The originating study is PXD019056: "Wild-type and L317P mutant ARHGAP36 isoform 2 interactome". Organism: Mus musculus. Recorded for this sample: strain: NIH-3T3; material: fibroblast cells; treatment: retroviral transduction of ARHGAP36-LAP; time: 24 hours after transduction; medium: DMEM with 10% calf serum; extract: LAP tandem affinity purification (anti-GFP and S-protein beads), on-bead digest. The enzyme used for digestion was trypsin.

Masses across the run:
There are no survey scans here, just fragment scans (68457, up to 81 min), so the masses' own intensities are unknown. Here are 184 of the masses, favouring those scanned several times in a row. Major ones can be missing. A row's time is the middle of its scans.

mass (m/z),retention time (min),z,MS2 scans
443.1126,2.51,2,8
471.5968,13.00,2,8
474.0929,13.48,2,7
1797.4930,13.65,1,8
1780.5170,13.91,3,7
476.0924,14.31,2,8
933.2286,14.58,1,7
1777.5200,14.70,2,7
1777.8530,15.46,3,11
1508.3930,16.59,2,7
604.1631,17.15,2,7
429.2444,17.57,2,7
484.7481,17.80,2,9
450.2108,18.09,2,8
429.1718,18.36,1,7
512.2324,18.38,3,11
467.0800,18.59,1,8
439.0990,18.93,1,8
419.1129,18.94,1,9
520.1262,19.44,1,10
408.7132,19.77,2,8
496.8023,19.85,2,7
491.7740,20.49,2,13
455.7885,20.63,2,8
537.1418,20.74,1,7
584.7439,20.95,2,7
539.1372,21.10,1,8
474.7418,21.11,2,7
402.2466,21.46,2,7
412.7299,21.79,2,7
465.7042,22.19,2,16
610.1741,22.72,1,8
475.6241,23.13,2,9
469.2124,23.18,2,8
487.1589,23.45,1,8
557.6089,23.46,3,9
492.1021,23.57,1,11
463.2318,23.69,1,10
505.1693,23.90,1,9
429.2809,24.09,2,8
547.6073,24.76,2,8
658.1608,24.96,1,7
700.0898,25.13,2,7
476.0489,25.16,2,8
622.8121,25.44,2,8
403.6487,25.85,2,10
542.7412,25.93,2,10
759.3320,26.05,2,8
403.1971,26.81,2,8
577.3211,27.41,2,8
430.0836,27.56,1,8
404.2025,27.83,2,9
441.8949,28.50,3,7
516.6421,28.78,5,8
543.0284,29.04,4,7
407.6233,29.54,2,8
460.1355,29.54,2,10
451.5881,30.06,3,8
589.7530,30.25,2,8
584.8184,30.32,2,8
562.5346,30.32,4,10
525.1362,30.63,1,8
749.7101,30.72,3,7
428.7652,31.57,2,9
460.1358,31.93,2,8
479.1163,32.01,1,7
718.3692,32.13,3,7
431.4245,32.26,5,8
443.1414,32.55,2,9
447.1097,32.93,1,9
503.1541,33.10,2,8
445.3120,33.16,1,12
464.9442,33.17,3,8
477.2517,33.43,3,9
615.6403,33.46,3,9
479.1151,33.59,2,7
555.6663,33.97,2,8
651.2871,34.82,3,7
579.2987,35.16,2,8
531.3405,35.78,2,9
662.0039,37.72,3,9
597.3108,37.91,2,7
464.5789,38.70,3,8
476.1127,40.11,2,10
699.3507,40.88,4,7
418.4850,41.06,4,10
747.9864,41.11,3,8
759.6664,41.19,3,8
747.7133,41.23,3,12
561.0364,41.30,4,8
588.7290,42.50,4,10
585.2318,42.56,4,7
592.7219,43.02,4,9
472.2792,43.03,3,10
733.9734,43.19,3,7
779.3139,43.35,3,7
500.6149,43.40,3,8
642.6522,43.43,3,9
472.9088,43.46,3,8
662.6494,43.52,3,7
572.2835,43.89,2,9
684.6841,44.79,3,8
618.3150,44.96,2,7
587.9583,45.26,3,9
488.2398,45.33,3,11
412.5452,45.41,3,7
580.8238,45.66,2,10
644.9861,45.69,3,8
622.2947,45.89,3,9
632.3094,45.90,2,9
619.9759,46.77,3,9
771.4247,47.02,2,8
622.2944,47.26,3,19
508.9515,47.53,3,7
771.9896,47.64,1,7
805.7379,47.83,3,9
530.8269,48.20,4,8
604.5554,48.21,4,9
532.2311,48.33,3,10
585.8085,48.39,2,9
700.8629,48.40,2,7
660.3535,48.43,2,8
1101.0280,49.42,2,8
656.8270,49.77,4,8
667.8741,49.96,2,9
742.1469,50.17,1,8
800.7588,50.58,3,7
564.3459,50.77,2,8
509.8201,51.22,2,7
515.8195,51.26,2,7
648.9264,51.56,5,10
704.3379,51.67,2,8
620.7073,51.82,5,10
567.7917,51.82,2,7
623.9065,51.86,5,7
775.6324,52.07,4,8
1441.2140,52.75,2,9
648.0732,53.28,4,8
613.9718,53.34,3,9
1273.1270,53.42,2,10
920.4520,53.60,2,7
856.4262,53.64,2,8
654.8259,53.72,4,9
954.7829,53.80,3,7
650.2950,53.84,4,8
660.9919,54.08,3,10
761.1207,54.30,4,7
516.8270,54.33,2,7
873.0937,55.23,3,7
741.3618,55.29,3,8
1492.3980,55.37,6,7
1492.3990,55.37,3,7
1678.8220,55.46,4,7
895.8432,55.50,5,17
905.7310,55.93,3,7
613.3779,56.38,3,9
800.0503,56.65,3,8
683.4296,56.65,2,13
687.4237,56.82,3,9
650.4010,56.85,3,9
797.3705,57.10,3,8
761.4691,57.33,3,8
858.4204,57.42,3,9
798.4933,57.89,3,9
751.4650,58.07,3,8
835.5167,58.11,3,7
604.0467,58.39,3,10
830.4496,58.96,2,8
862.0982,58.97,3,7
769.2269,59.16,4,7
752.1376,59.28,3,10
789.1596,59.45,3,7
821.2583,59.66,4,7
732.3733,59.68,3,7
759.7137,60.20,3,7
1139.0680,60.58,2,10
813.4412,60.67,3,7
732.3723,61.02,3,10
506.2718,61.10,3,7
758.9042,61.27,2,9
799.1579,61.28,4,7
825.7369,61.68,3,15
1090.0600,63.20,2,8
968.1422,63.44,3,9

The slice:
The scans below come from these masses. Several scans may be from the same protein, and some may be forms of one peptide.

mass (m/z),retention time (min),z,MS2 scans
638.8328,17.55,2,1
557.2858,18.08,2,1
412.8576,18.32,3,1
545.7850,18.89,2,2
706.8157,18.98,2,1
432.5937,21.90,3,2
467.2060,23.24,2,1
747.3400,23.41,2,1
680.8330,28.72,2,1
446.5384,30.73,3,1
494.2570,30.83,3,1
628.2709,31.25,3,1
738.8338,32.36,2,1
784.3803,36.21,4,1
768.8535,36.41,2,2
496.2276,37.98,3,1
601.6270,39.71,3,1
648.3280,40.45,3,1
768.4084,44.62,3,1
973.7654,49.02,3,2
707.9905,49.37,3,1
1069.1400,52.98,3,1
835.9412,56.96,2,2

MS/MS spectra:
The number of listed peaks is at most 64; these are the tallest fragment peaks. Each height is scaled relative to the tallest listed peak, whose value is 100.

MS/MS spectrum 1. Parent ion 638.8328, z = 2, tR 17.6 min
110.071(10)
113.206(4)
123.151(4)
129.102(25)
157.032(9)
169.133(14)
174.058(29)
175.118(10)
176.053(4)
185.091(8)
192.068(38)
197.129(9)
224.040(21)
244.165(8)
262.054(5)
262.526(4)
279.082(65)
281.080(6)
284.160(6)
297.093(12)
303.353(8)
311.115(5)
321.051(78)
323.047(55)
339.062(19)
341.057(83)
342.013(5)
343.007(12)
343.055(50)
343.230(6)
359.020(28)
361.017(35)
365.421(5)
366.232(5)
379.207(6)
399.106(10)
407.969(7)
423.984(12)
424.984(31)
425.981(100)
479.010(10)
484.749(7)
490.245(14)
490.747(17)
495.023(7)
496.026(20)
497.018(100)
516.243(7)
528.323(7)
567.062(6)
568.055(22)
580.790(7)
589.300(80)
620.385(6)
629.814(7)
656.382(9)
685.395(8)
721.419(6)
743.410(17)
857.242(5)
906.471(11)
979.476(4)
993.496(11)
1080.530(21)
Assigned peaks: {"129.102": "y1-H2O", "169.133": "a2", "197.129": "b2", "244.165": "y2", "284.160": "b3", "516.243": "b5-H2O", "528.323": "y5", "580.790": "y11-NH3^2", "589.300": "y11^2", "656.382": "y6", "743.410": "y7", "906.471": "y8", "993.496": "y9", "1080.530": "y10"}
What it could be:
* VPSSYSQGARPK [high]
Source protein: E3 ubiquitin-protein ligase MARCHF7 (Marchf7, Q9WV66)

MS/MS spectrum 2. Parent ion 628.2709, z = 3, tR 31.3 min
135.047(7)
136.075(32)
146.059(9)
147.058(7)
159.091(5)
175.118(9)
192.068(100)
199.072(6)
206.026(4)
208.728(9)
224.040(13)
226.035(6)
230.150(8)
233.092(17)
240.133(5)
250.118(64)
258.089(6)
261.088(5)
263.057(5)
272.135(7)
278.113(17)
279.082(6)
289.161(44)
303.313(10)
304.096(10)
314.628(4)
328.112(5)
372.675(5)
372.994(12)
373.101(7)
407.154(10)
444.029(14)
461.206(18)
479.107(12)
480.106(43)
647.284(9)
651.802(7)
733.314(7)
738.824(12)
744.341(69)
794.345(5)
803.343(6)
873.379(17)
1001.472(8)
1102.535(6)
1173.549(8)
Assigned peaks: {"136.075": "imm Y", "159.091": "imm W", "175.118": "y1", "230.150": "TK internal", "250.118": "a2", "261.088": "b2-NH3", "272.135": "y2-NH3", "278.113": "b2", "289.161": "y2", "304.096": "EC(pam) internal", "372.675": "y6^2", "407.154": "b3", "461.206": "y4", "647.284": "y5", "651.802": "y11^2", "738.824": "y12^2", "744.341": "y6", "794.345": "y13-H2O^2", "803.343": "y13^2", "873.379": "y7", "1001.472": "y8", "1102.535": "y9", "1173.549": "y10"}
What it could be:
* NYEC(pam)EATKEPWGDNR [high]
Source protein: Probable G-protein coupled receptor 149 (Gpr149, Q3UVY1)

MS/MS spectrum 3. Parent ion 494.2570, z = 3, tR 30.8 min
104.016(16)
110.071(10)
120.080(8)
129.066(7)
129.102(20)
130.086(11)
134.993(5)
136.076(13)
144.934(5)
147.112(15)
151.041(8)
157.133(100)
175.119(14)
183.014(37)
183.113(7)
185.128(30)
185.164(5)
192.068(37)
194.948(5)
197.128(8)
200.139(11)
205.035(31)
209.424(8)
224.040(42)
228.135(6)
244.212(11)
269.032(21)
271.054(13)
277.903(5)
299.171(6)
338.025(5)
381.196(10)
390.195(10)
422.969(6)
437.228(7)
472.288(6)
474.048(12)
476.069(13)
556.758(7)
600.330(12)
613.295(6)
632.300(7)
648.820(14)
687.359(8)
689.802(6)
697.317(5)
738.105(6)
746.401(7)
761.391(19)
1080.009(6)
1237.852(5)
Assigned peaks: {"110.071": "imm H", "129.102": "y1-H2O", "130.086": "y1-NH3", "147.112": "y1", "157.133": "a2", "185.128": "b2", "299.171": "ALN internal", "390.195": "y3", "556.758": "y9^2", "600.330": "y5", "613.295": "y10^2", "648.820": "y11^2", "687.359": "y6"}
What it could be:
* ALALNC(pam)HSPINEK [high]
Source protein: E3 ubiquitin-protein ligase UHRF1 (Uhrf1, Q8VDF2)

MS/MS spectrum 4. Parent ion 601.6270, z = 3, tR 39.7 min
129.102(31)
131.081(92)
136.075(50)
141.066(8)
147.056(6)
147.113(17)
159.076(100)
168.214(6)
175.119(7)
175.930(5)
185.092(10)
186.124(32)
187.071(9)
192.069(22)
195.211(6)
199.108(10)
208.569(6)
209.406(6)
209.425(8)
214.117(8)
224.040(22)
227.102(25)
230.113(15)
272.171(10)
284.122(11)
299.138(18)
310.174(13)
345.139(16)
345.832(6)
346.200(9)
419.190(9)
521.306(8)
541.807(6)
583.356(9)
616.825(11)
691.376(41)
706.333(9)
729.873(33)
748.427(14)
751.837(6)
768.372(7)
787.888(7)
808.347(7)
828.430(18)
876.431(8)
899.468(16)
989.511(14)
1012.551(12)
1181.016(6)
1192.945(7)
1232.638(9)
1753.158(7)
Assigned peaks: {"129.102": "y1-H2O", "131.081": "a2", "136.075": "imm Y", "141.066": "b2-H2O", "147.113": "y1", "159.076": "b2", "186.124": "VN-CO internal", "187.071": "AD internal", "199.108": "PE-CO internal", "214.117": "VN internal", "227.102": "PE internal", "230.113": "b3", "284.122": "ADP internal", "310.174": "y2", "345.139": "b4", "616.825": "y11^2", "691.376": "y6", "729.873": "y13^2", "828.430": "y7", "899.468": "y8", "1012.551": "y9", "1232.638": "y11"}
What it could be:
* SAADPEGYLAHPVNAYK [high]
Source protein: Prolyl 4-hydroxylase subunit alpha-2 (P4ha2, Q60716)

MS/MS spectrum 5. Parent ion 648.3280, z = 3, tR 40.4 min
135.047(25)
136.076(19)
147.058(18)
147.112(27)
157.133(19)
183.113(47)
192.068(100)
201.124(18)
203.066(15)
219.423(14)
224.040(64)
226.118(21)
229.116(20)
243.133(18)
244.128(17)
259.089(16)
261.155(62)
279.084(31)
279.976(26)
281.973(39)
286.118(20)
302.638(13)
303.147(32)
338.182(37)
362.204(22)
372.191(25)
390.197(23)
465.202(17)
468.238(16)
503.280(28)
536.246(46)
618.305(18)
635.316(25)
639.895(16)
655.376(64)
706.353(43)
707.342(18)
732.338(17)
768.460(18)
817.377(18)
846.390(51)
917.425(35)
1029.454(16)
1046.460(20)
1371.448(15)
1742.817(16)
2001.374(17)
Assigned peaks: {"147.112": "y1", "201.124": "a2", "229.116": "b2", "244.128": "y2-NH3", "261.155": "y2", "372.191": "y3-H2O", "390.197": "y3", "503.280": "y4", "618.305": "y5", "655.376": "b6", "732.338": "y6", "768.460": "b7", "846.390": "y7", "917.425": "y8", "1029.454": "y9-NH3", "1046.460": "y9"}
What it could be:
* LDKVQALEEANNDLENK [high]
Source protein: Keratin, type I cytoskeletal 9 (KRT9, P35527, Homo sapiens) (or a close relative), a common contaminant

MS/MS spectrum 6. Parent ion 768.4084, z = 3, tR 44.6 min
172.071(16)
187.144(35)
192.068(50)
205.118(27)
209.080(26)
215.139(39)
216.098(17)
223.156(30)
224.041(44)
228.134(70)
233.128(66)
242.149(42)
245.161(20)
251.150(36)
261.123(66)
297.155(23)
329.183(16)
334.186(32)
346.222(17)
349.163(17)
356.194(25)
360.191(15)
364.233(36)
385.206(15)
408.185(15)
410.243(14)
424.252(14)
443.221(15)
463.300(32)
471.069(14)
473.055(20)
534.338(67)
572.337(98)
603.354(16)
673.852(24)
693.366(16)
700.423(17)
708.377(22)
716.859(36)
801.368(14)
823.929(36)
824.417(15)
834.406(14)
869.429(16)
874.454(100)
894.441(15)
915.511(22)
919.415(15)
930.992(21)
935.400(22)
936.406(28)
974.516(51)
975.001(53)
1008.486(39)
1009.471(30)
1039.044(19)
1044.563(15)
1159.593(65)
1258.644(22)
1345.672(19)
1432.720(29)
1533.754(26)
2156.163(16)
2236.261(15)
Assigned peaks: {"228.134": "b3", "356.194": "b4", "443.221": "b5", "572.337": "y5", "700.423": "y6", "716.859": "y13^2", "823.929": "y15^2", "874.454": "y16^2", "915.511": "y8", "930.992": "y17^2", "974.516": "y18^2", "1044.563": "y9", "1159.593": "y10", "1258.644": "y11", "1345.672": "y12", "1432.720": "y13", "1533.754": "y14"}
What it could be:
* GGLQSITLTSSVDESQKPNTLK [high]
Source protein: DNA-directed RNA polymerase, mitochondrial (Polrmt, Q8BKF1)

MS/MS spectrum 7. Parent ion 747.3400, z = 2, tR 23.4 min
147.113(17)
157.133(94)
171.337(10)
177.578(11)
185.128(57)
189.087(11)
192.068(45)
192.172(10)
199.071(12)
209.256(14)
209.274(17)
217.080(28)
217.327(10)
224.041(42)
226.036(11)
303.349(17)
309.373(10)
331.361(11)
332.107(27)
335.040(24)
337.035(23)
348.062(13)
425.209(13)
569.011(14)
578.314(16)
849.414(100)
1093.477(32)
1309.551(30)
Assigned peaks: {"147.113": "y1", "157.133": "a2", "185.128": "b2", "189.087": "SE-CO internal", "199.071": "SE-H2O internal", "217.080": "SE internal", "332.107": "SED internal", "425.209": "y8^2", "578.314": "y6", "849.414": "y8", "1093.477": "y10", "1309.551": "y12"}
What it could be:
* ALSEDEPC(pam)SSSAVK [fairly high]
Source protein: E3 ubiquitin-protein ligase UHRF1 (Uhrf1, Q8VDF2)

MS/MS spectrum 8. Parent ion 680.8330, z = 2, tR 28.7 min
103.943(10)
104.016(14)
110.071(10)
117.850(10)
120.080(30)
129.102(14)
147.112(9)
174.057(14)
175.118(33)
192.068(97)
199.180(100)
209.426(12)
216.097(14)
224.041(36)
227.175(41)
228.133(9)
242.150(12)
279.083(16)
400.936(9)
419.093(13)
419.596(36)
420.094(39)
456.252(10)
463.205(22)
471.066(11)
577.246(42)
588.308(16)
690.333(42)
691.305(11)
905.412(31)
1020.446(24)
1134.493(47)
Assigned peaks: {"175.118": "y1", "199.180": "a2", "216.097": "SQ internal", "227.175": "b2", "228.133": "LN internal", "242.150": "QL internal", "456.252": "b4", "463.205": "y3", "577.246": "y4", "690.333": "y5", "905.412": "y7", "1020.446": "y8", "1134.493": "y9"}
What it could be:
* LLNDSQLNNC(pam)R [high]
Source protein: E3 ubiquitin-protein ligase UHRF1 (Uhrf1, Q8VDF2)

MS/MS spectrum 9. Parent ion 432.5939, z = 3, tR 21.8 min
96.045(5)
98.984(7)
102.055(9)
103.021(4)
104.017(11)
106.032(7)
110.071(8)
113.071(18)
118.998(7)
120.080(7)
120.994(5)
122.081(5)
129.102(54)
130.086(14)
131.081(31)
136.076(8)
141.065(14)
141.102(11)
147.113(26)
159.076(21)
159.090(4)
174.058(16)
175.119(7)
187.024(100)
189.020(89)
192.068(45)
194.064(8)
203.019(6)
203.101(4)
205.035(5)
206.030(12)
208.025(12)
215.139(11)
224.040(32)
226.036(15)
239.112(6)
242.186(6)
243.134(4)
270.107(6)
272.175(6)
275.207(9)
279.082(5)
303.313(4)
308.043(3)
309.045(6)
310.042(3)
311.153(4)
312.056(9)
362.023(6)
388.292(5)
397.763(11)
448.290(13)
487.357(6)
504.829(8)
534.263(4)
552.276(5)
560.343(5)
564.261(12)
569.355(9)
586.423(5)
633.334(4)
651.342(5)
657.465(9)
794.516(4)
Assigned peaks: {"102.055": "imm E", "110.071": "imm H", "129.102": "y1-H2O", "130.086": "y1-NH3", "131.081": "a2", "141.065": "b2-H2O", "147.113": "y1", "159.076": "b2", "270.107": "b3-H2O", "275.207": "y2", "311.153": "b6-H2O^2", "388.292": "y3", "397.763": "y7^2", "448.290": "y8^2", "487.357": "y4", "504.829": "y9^2", "560.343": "y10-H2O^2", "569.355": "y10^2", "586.423": "y5", "657.465": "y6", "794.516": "y7"}
What it could be:
* GTEITHAVVIKK [high]
Source protein: Eukaryotic translation initiation factor 3 subunit C (Eif3c, Q8R1B4)

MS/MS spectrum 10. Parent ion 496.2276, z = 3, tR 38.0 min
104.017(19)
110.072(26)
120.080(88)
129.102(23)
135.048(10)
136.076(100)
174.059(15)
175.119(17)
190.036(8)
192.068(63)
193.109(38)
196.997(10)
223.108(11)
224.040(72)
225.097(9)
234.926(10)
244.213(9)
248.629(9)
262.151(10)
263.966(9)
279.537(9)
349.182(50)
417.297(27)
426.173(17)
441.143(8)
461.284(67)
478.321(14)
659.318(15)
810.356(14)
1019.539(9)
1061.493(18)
Assigned peaks: {"110.072": "imm H", "120.080": "imm F", "136.076": "imm Y", "175.119": "y1", "225.097": "SH internal", "248.629": "y4^2", "262.151": "y2", "349.182": "y3", "426.173": "b4", "659.318": "y5", "810.356": "b8-H2O", "1061.493": "y9"}
What it could be:
* NSSHPAFSYFSSR [high]
Source protein: E3 ubiquitin-protein ligase MARCHF7 (Marchf7, Q9WV66)

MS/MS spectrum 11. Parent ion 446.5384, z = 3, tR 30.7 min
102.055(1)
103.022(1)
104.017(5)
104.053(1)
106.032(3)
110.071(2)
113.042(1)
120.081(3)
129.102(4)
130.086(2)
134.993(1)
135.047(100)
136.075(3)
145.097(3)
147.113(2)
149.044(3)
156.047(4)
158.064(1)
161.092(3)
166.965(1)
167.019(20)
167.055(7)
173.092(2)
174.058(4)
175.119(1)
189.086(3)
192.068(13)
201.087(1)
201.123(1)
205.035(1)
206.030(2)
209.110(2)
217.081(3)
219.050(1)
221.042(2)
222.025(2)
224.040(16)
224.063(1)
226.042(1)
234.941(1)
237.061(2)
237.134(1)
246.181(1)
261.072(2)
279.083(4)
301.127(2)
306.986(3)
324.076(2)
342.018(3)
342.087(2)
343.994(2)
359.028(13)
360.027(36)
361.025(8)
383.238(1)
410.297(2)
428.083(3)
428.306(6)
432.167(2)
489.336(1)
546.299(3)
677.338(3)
Assigned peaks: {"102.055": "imm E", "104.053": "imm M", "110.071": "imm H", "129.102": "y1-H2O", "130.086": "y1-NH3", "136.075": "imm Y", "147.113": "y1", "161.092": "a2", "189.086": "b2", "246.181": "y2", "383.238": "y3", "546.299": "y4", "677.338": "y5"}
What it could be:
* TSEDDIMYHVK [fairly high]
Source protein: E3 ubiquitin-protein ligase UHRF1 (Uhrf1, Q8VDF2)

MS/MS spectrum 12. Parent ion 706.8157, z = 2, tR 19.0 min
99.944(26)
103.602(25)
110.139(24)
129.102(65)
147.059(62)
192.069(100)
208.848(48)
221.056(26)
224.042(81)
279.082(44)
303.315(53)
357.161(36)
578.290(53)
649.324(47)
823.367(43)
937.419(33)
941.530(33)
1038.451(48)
Assigned peaks: {"357.161": "b3-H2O", "578.290": "y6", "649.324": "y7", "823.367": "y8", "937.419": "y9", "1038.451": "y10"}
What it could be:
* LSC(pam)TNC(pam)ASTSAGR [fairly high]
Source protein: E3 ubiquitin-protein ligase MARCHF7 (Marchf7, Q9WV66)

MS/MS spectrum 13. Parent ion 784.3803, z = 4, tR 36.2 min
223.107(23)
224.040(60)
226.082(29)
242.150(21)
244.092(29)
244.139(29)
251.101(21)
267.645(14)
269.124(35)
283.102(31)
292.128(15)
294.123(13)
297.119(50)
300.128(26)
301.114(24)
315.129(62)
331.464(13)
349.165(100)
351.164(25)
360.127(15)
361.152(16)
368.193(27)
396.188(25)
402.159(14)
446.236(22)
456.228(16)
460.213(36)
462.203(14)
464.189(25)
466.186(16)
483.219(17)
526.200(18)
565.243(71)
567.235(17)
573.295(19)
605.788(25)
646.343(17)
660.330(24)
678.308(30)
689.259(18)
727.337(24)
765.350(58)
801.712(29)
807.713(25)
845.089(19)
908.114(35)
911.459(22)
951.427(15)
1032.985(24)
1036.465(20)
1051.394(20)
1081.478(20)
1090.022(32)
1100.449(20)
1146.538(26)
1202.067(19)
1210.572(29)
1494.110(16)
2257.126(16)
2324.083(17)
Assigned peaks: {"226.082": "b2-H2O", "244.092": "b2", "244.139": "y2-H2O", "297.119": "b3-H2O", "315.129": "b3", "396.188": "b4-H2O", "446.236": "y4", "483.219": "b5-H2O", "605.788": "y11^2", "646.343": "y6", "845.089": "y23^3", "911.459": "y8", "1032.985": "y19^2", "1081.478": "y20-NH3^2", "1090.022": "y20^2", "1146.538": "y21^2", "1202.067": "y22-NH3^2", "1210.572": "y11"}
What it could be:
* ENAVSTLQLNSSSTNHQLPSDHQTVPSSR [fairly high]
Source protein: E3 ubiquitin-protein ligase MARCHF7 (Marchf7, Q9WV66)

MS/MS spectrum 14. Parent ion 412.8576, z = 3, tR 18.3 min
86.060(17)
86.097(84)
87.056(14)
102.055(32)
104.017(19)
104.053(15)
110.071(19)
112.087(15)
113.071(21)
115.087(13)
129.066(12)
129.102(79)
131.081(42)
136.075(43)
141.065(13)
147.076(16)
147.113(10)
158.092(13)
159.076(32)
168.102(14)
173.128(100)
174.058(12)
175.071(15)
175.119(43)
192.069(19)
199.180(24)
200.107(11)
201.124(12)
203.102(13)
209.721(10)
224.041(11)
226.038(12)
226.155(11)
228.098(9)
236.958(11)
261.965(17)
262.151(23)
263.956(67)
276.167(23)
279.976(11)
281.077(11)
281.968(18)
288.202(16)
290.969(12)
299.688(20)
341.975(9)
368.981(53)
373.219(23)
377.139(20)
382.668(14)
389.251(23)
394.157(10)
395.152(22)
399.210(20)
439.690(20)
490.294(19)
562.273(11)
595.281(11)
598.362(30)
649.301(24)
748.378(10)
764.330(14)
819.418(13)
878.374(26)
Assigned peaks: {"86.097": "imm L/I", "87.056": "imm N", "110.071": "imm H", "112.087": "imm R-NH3", "131.081": "a2", "136.075": "imm Y", "141.065": "b2-H2O", "158.092": "y1-NH3", "159.076": "b2", "175.119": "y1", "200.107": "y3^2", "228.098": "b3-H2O", "262.151": "y2", "382.668": "y6^2", "399.210": "y3", "439.690": "y7^2", "562.273": "y4", "649.301": "y5", "764.330": "y6", "878.374": "y7"}
What it could be:
* GTSLNDSYHSR [high]
Source protein: E3 ubiquitin-protein ligase MARCHF7 (Marchf7, Q9WV66)

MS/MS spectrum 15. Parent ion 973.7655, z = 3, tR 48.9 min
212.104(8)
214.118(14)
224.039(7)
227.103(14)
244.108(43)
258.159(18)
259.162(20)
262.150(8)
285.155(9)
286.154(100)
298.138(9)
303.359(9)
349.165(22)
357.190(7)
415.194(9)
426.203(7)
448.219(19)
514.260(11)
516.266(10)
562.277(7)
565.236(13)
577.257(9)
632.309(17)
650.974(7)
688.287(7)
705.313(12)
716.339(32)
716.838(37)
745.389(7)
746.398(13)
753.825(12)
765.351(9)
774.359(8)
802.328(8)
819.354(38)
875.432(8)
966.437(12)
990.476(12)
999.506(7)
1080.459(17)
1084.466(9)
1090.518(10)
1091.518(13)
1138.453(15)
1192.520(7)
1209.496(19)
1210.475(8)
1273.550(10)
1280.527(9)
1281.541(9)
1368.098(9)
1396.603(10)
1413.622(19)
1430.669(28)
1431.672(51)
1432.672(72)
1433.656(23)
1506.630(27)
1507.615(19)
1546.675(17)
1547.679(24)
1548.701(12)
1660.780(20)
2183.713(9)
Assigned peaks: {"244.108": "b2", "298.138": "PEA internal", "357.190": "b3", "448.219": "y4", "577.257": "y5", "688.287": "y6-NH3", "705.313": "y6", "753.825": "y13^2", "802.328": "y7-NH3", "819.354": "y7", "966.437": "y8", "1080.459": "y9", "1138.453": "y20^2", "1209.496": "y10", "1273.550": "y23-NH3^2", "1280.527": "y11", "1281.541": "y11 M+1", "1396.603": "b13-NH3", "1413.622": "b13", "1506.630": "y13"}
What it could be:
* WGLSSLSQNHSSEPEAENFNQESEGR [fairly high]
Source protein: E3 ubiquitin-protein ligase MARCHF7 (Marchf7, Q9WV66)

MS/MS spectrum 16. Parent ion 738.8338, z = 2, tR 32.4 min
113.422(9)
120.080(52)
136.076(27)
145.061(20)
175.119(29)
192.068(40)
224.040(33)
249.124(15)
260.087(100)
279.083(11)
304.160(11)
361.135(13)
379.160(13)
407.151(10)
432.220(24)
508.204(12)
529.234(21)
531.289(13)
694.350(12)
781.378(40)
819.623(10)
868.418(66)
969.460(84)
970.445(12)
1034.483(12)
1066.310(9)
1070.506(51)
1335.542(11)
Assigned peaks: {"120.080": "imm F", "136.076": "imm Y", "145.061": "b2", "175.119": "y1", "249.124": "FT internal", "260.087": "b3", "304.160": "y2", "379.160": "a4", "407.151": "b4", "432.220": "y3", "508.204": "b5", "531.289": "y4", "694.350": "y5", "781.378": "y6", "868.418": "y7", "969.460": "y8", "1070.506": "y9"}
What it could be:
* SGDFTTSSYVQER [high]
Source protein: E3 ubiquitin-protein ligase MARCHF7 (Marchf7, Q9WV66)

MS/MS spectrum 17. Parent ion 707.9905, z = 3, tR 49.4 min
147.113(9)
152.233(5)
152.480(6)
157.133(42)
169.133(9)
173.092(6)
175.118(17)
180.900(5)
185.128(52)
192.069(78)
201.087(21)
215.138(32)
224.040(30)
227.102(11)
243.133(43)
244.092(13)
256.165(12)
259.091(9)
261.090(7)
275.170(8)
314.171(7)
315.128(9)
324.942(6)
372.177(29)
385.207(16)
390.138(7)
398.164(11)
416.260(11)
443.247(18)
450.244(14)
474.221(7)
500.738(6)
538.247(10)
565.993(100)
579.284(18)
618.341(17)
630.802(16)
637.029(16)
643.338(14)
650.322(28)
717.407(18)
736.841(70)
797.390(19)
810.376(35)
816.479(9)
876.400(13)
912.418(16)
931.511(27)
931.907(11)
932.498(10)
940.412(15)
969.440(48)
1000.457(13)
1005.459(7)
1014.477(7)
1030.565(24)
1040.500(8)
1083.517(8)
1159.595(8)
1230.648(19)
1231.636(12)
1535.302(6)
Assigned peaks: {"175.118": "y1", "215.138": "a2", "243.133": "b2", "372.177": "b3", "416.260": "y4", "443.247": "y8^2", "630.802": "y11^2", "736.841": "y13^2", "810.376": "y14^2", "931.907": "y16-NH3^2", "940.412": "y16^2"}
What it could be:
* LEEMFPDEMDTPRDVAAR [fairly high]
Source protein: Pre-rRNA-processing protein TSR1 homolog (Tsr1, Q5SWD9)
Likely co-fragmented peptide: LSKNEAPEGNLGDFAEFQR, 3+, precursor 708.01. Ions: y3 450.244, y4 579.284, b6 643.338, y5 650.322, y6 797.390, y7 912.418, y8 969.440, b10 1040.500

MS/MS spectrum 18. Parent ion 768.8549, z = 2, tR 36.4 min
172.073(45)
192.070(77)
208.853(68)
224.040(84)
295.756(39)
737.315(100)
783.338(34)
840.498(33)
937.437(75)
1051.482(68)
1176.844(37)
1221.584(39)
Assigned peaks: {"172.073": "b2", "737.315": "y6", "937.437": "y8", "1051.482": "y9", "1221.584": "y11"}
What it could be:
* NGGSGLNTVSDSSWR [fairly high]
Source protein: E3 ubiquitin-protein ligase MARCHF7 (Marchf7, Q9WV66)

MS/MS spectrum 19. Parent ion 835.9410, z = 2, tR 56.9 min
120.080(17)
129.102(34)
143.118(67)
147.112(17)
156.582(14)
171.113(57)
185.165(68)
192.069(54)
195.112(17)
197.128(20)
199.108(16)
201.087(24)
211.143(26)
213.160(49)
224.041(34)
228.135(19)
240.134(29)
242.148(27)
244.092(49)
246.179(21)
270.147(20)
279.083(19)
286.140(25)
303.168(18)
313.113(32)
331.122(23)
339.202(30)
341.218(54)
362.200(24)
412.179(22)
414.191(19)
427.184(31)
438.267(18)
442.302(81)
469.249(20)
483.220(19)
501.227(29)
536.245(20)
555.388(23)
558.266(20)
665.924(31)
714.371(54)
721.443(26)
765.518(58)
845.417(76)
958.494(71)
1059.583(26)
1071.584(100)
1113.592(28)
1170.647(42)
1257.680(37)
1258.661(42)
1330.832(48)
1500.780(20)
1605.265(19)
Assigned peaks: {"143.118": "a2", "171.113": "b2", "286.140": "b3", "313.113": "DQS-H2O internal", "331.122": "DQS internal", "414.191": "b4", "483.220": "b5-H2O", "501.227": "b5", "558.266": "y5", "714.371": "y6", "845.417": "y7", "958.494": "y8", "1071.584": "y9", "1113.592": "b10", "1170.647": "y10", "1257.680": "y11", "1500.780": "y13"}
What it could be:
* AVDQSVLLMRPEAEL [high]
Source protein: Alpha-2-macroglobulin (A2M, Q7SIH1, Bos taurus), a common contaminant

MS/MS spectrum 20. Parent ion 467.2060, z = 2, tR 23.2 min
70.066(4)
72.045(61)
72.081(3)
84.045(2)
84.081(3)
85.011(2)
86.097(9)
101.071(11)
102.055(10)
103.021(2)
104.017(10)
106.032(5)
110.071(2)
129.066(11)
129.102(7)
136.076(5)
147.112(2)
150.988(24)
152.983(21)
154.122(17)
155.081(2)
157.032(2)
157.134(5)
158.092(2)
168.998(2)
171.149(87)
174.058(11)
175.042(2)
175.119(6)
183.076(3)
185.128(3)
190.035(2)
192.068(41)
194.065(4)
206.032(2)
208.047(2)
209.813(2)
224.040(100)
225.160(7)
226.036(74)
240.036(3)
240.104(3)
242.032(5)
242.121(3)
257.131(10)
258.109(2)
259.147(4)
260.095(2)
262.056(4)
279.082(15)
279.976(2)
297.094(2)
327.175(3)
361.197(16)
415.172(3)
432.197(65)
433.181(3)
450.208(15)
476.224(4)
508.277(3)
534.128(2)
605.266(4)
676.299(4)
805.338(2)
Assigned peaks: {"84.045": "imm E-H2O", "101.071": "a2", "102.055": "imm E", "129.066": "b2", "158.092": "y1-NH3", "175.119": "y1", "258.109": "b3", "361.197": "y2", "476.224": "y3", "605.266": "y4", "676.299": "y5", "805.338": "y6"}
What it could be:
* GAEAEDWR [fairly high]
Source protein: E3 ubiquitin-protein ligase UHRF1 (Uhrf1, Q8VDF2)

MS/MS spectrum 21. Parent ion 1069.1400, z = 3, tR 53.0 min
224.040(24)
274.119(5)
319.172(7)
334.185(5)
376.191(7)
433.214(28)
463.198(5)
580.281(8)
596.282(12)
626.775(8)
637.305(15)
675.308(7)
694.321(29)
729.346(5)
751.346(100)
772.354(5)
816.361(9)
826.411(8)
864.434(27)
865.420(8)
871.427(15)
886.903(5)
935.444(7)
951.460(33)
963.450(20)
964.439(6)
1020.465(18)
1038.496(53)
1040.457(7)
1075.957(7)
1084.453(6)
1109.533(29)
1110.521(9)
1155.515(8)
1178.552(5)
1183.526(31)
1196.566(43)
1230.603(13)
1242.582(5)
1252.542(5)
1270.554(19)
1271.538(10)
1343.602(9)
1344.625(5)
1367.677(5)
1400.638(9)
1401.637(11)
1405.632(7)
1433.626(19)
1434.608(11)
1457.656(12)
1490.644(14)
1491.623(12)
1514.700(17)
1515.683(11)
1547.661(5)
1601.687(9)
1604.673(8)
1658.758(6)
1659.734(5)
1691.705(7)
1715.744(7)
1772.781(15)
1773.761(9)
Assigned peaks: {"274.119": "b2", "319.172": "y3", "376.191": "y4", "433.214": "y5", "580.281": "y6", "626.775": "b13-H2O^2", "637.305": "y7", "694.321": "y8", "729.346": "b8", "751.346": "y9", "864.434": "y10", "886.903": "y22^2", "935.444": "a10", "951.460": "y11", "963.450": "b10", "1020.465": "b11", "1038.496": "y12", "1075.957": "b24-NH3^2", "1084.453": "b24^2", "1109.533": "y13", "1178.552": "y14-H2O", "1183.526": "b12", "1196.566": "y14", "1252.542": "b13-H2O", "1270.554": "b13", "1400.638": "y16", "1401.637": "y16 M+1", "1405.632": "a14", "1433.626": "b14", "1457.656": "y17", "1490.644": "b15", "1514.700": "y18", "1547.661": "b16", "1604.673": "b17", "1658.758": "y20", "1691.705": "b18", "1715.744": "y21", "1772.781": "y22"}
What it could be:
* VC(pam)GR(me)GGGGSFGYSYGGGSGGGFSASSLGGGFGGGSR [medium]
Source protein: Keratin, type I cytoskeletal 9 (KRT9, P35527, Homo sapiens) (or a close relative), a common contaminant, if the peptide is right

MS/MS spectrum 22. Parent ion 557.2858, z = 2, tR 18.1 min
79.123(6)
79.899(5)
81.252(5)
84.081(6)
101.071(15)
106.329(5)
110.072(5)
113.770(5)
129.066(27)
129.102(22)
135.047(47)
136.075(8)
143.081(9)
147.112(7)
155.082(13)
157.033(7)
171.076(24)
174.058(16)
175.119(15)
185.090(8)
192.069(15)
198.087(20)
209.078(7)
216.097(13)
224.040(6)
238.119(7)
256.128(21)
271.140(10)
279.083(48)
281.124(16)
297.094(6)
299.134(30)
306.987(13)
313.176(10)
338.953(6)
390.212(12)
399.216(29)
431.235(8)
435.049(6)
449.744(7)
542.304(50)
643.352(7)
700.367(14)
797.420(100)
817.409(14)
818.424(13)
Assigned peaks: {"101.071": "a2", "129.066": "b2", "143.081": "AA internal", "155.082": "PG internal", "175.119": "y1", "198.087": "b3-H2O", "216.097": "b3", "238.119": "TPG-H2O internal", "256.128": "TPG internal", "271.140": "AAAG internal", "299.134": "b4-H2O", "313.176": "y7-H2O^2", "390.212": "y9-H2O^2", "399.216": "y9^2", "449.744": "y10^2", "542.304": "y6", "643.352": "y7", "700.367": "y8", "797.420": "y9"}
What it could be:
* GASTPGTPAAAGR [high]
Source protein: Probable G-protein coupled receptor 149 (Gpr149, Q3UVY1)

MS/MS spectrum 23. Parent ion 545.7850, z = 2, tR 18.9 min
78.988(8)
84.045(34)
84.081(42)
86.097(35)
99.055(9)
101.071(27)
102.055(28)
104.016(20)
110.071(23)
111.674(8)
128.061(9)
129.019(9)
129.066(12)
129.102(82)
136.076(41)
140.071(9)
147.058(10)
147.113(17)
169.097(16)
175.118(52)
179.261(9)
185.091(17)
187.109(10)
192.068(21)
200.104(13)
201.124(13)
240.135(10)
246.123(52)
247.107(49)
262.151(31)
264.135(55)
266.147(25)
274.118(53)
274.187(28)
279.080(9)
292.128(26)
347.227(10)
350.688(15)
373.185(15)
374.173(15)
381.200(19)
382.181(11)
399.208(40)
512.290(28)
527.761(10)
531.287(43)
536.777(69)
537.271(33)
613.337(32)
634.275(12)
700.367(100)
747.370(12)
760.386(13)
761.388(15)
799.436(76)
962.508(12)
Assigned peaks: {"84.045": "imm Q-NH3", "86.097": "imm L/I", "101.071": "a1", "110.071": "imm H", "136.076": "imm Y", "169.097": "VS-H2O internal", "175.118": "y1", "187.109": "VS internal", "262.151": "y2", "264.135": "a2", "274.118": "b2-H2O", "292.128": "b2", "350.688": "y6^2", "373.185": "b3-H2O", "374.173": "b3-NH3", "381.200": "y3-H2O", "382.181": "y3-NH3", "399.208": "y3", "512.290": "y4", "536.777": "precursor-H2O^2", "537.271": "precursor-NH3^2", "613.337": "y5", "700.367": "y6", "799.436": "y7", "962.508": "y8"}
What it could be:
* QYVSTIHSR [high]
Source protein: MKIAA0225 protein (Nup205, Q6ZQG1)

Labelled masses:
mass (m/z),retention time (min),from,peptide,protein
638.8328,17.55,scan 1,VPSSYSQGARPK,Marchf7
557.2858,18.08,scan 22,GASTPGTPAAAGR,Gpr149
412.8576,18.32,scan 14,GTSLNDSYHSR,Marchf7
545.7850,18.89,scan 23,QYVSTIHSR,Nup205
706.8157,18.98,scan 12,LSC(pam)TNC(pam)ASTSAGR,Marchf7
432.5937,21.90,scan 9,GTEITHAVVIKK,Eif3c
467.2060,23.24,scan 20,GAEAEDWR,Uhrf1
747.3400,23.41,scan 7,ALSEDEPC(pam)SSSAVK,Uhrf1
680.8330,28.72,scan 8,LLNDSQLNNC(pam)R,Uhrf1
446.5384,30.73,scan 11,TSEDDIMYHVK,Uhrf1
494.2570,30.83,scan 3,ALALNC(pam)HSPINEK,Uhrf1
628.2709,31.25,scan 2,NYEC(pam)EATKEPWGDNR,Gpr149
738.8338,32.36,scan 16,SGDFTTSSYVQER,Marchf7
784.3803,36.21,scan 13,ENAVSTLQLNSSSTNHQLPSDHQTVPSSR,Marchf7
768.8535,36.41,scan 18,NGGSGLNTVSDSSWR,Marchf7
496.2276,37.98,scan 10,NSSHPAFSYFSSR,Marchf7
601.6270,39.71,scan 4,SAADPEGYLAHPVNAYK,P4ha2
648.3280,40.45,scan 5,LDKVQALEEANNDLENK,"KRT9 of Homo sapiens (or a close relative), a contaminant"
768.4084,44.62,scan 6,GGLQSITLTSSVDESQKPNTLK,Polrmt
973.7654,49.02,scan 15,WGLSSLSQNHSSEPEAENFNQESEGR,Marchf7
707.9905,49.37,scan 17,LEEMFPDEMDTPRDVAAR,Tsr1
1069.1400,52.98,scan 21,VC(pam)GR(me)GGGGSFGYSYGGGSGGGFSASSLGGGFGGGSR (uncertain),"KRT9 of Homo sapiens (or a close relative), a contaminant, if the peptide is right"
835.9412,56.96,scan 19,AVDQSVLLMRPEAEL,"A2M of Bos taurus, a contaminant"

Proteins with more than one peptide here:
- Scans 1, 10, 12, 13, 14, 15, 16 and 18: 8 peptides of E3 ubiquitin-protein ligase MARCHF7 (Marchf7, Q9WV66). These scans cover residues 30-40, 94-121, 165-218, 239-251 and 356-381 of its 693 residues.
- Scans 2 and 22: 2 peptides of Probable G-protein coupled receptor 149 (Gpr149, Q3UVY1). These scans cover residues 236-248 and 433-447 of its 732 residues.
- Scans 3, 7, 8, 11 and 20: 5 peptides of E3 ubiquitin-protein ligase UHRF1 (Uhrf1, Q8VDF2). These scans cover residues 159-183, 257-267 and 512-532 of its 782 residues.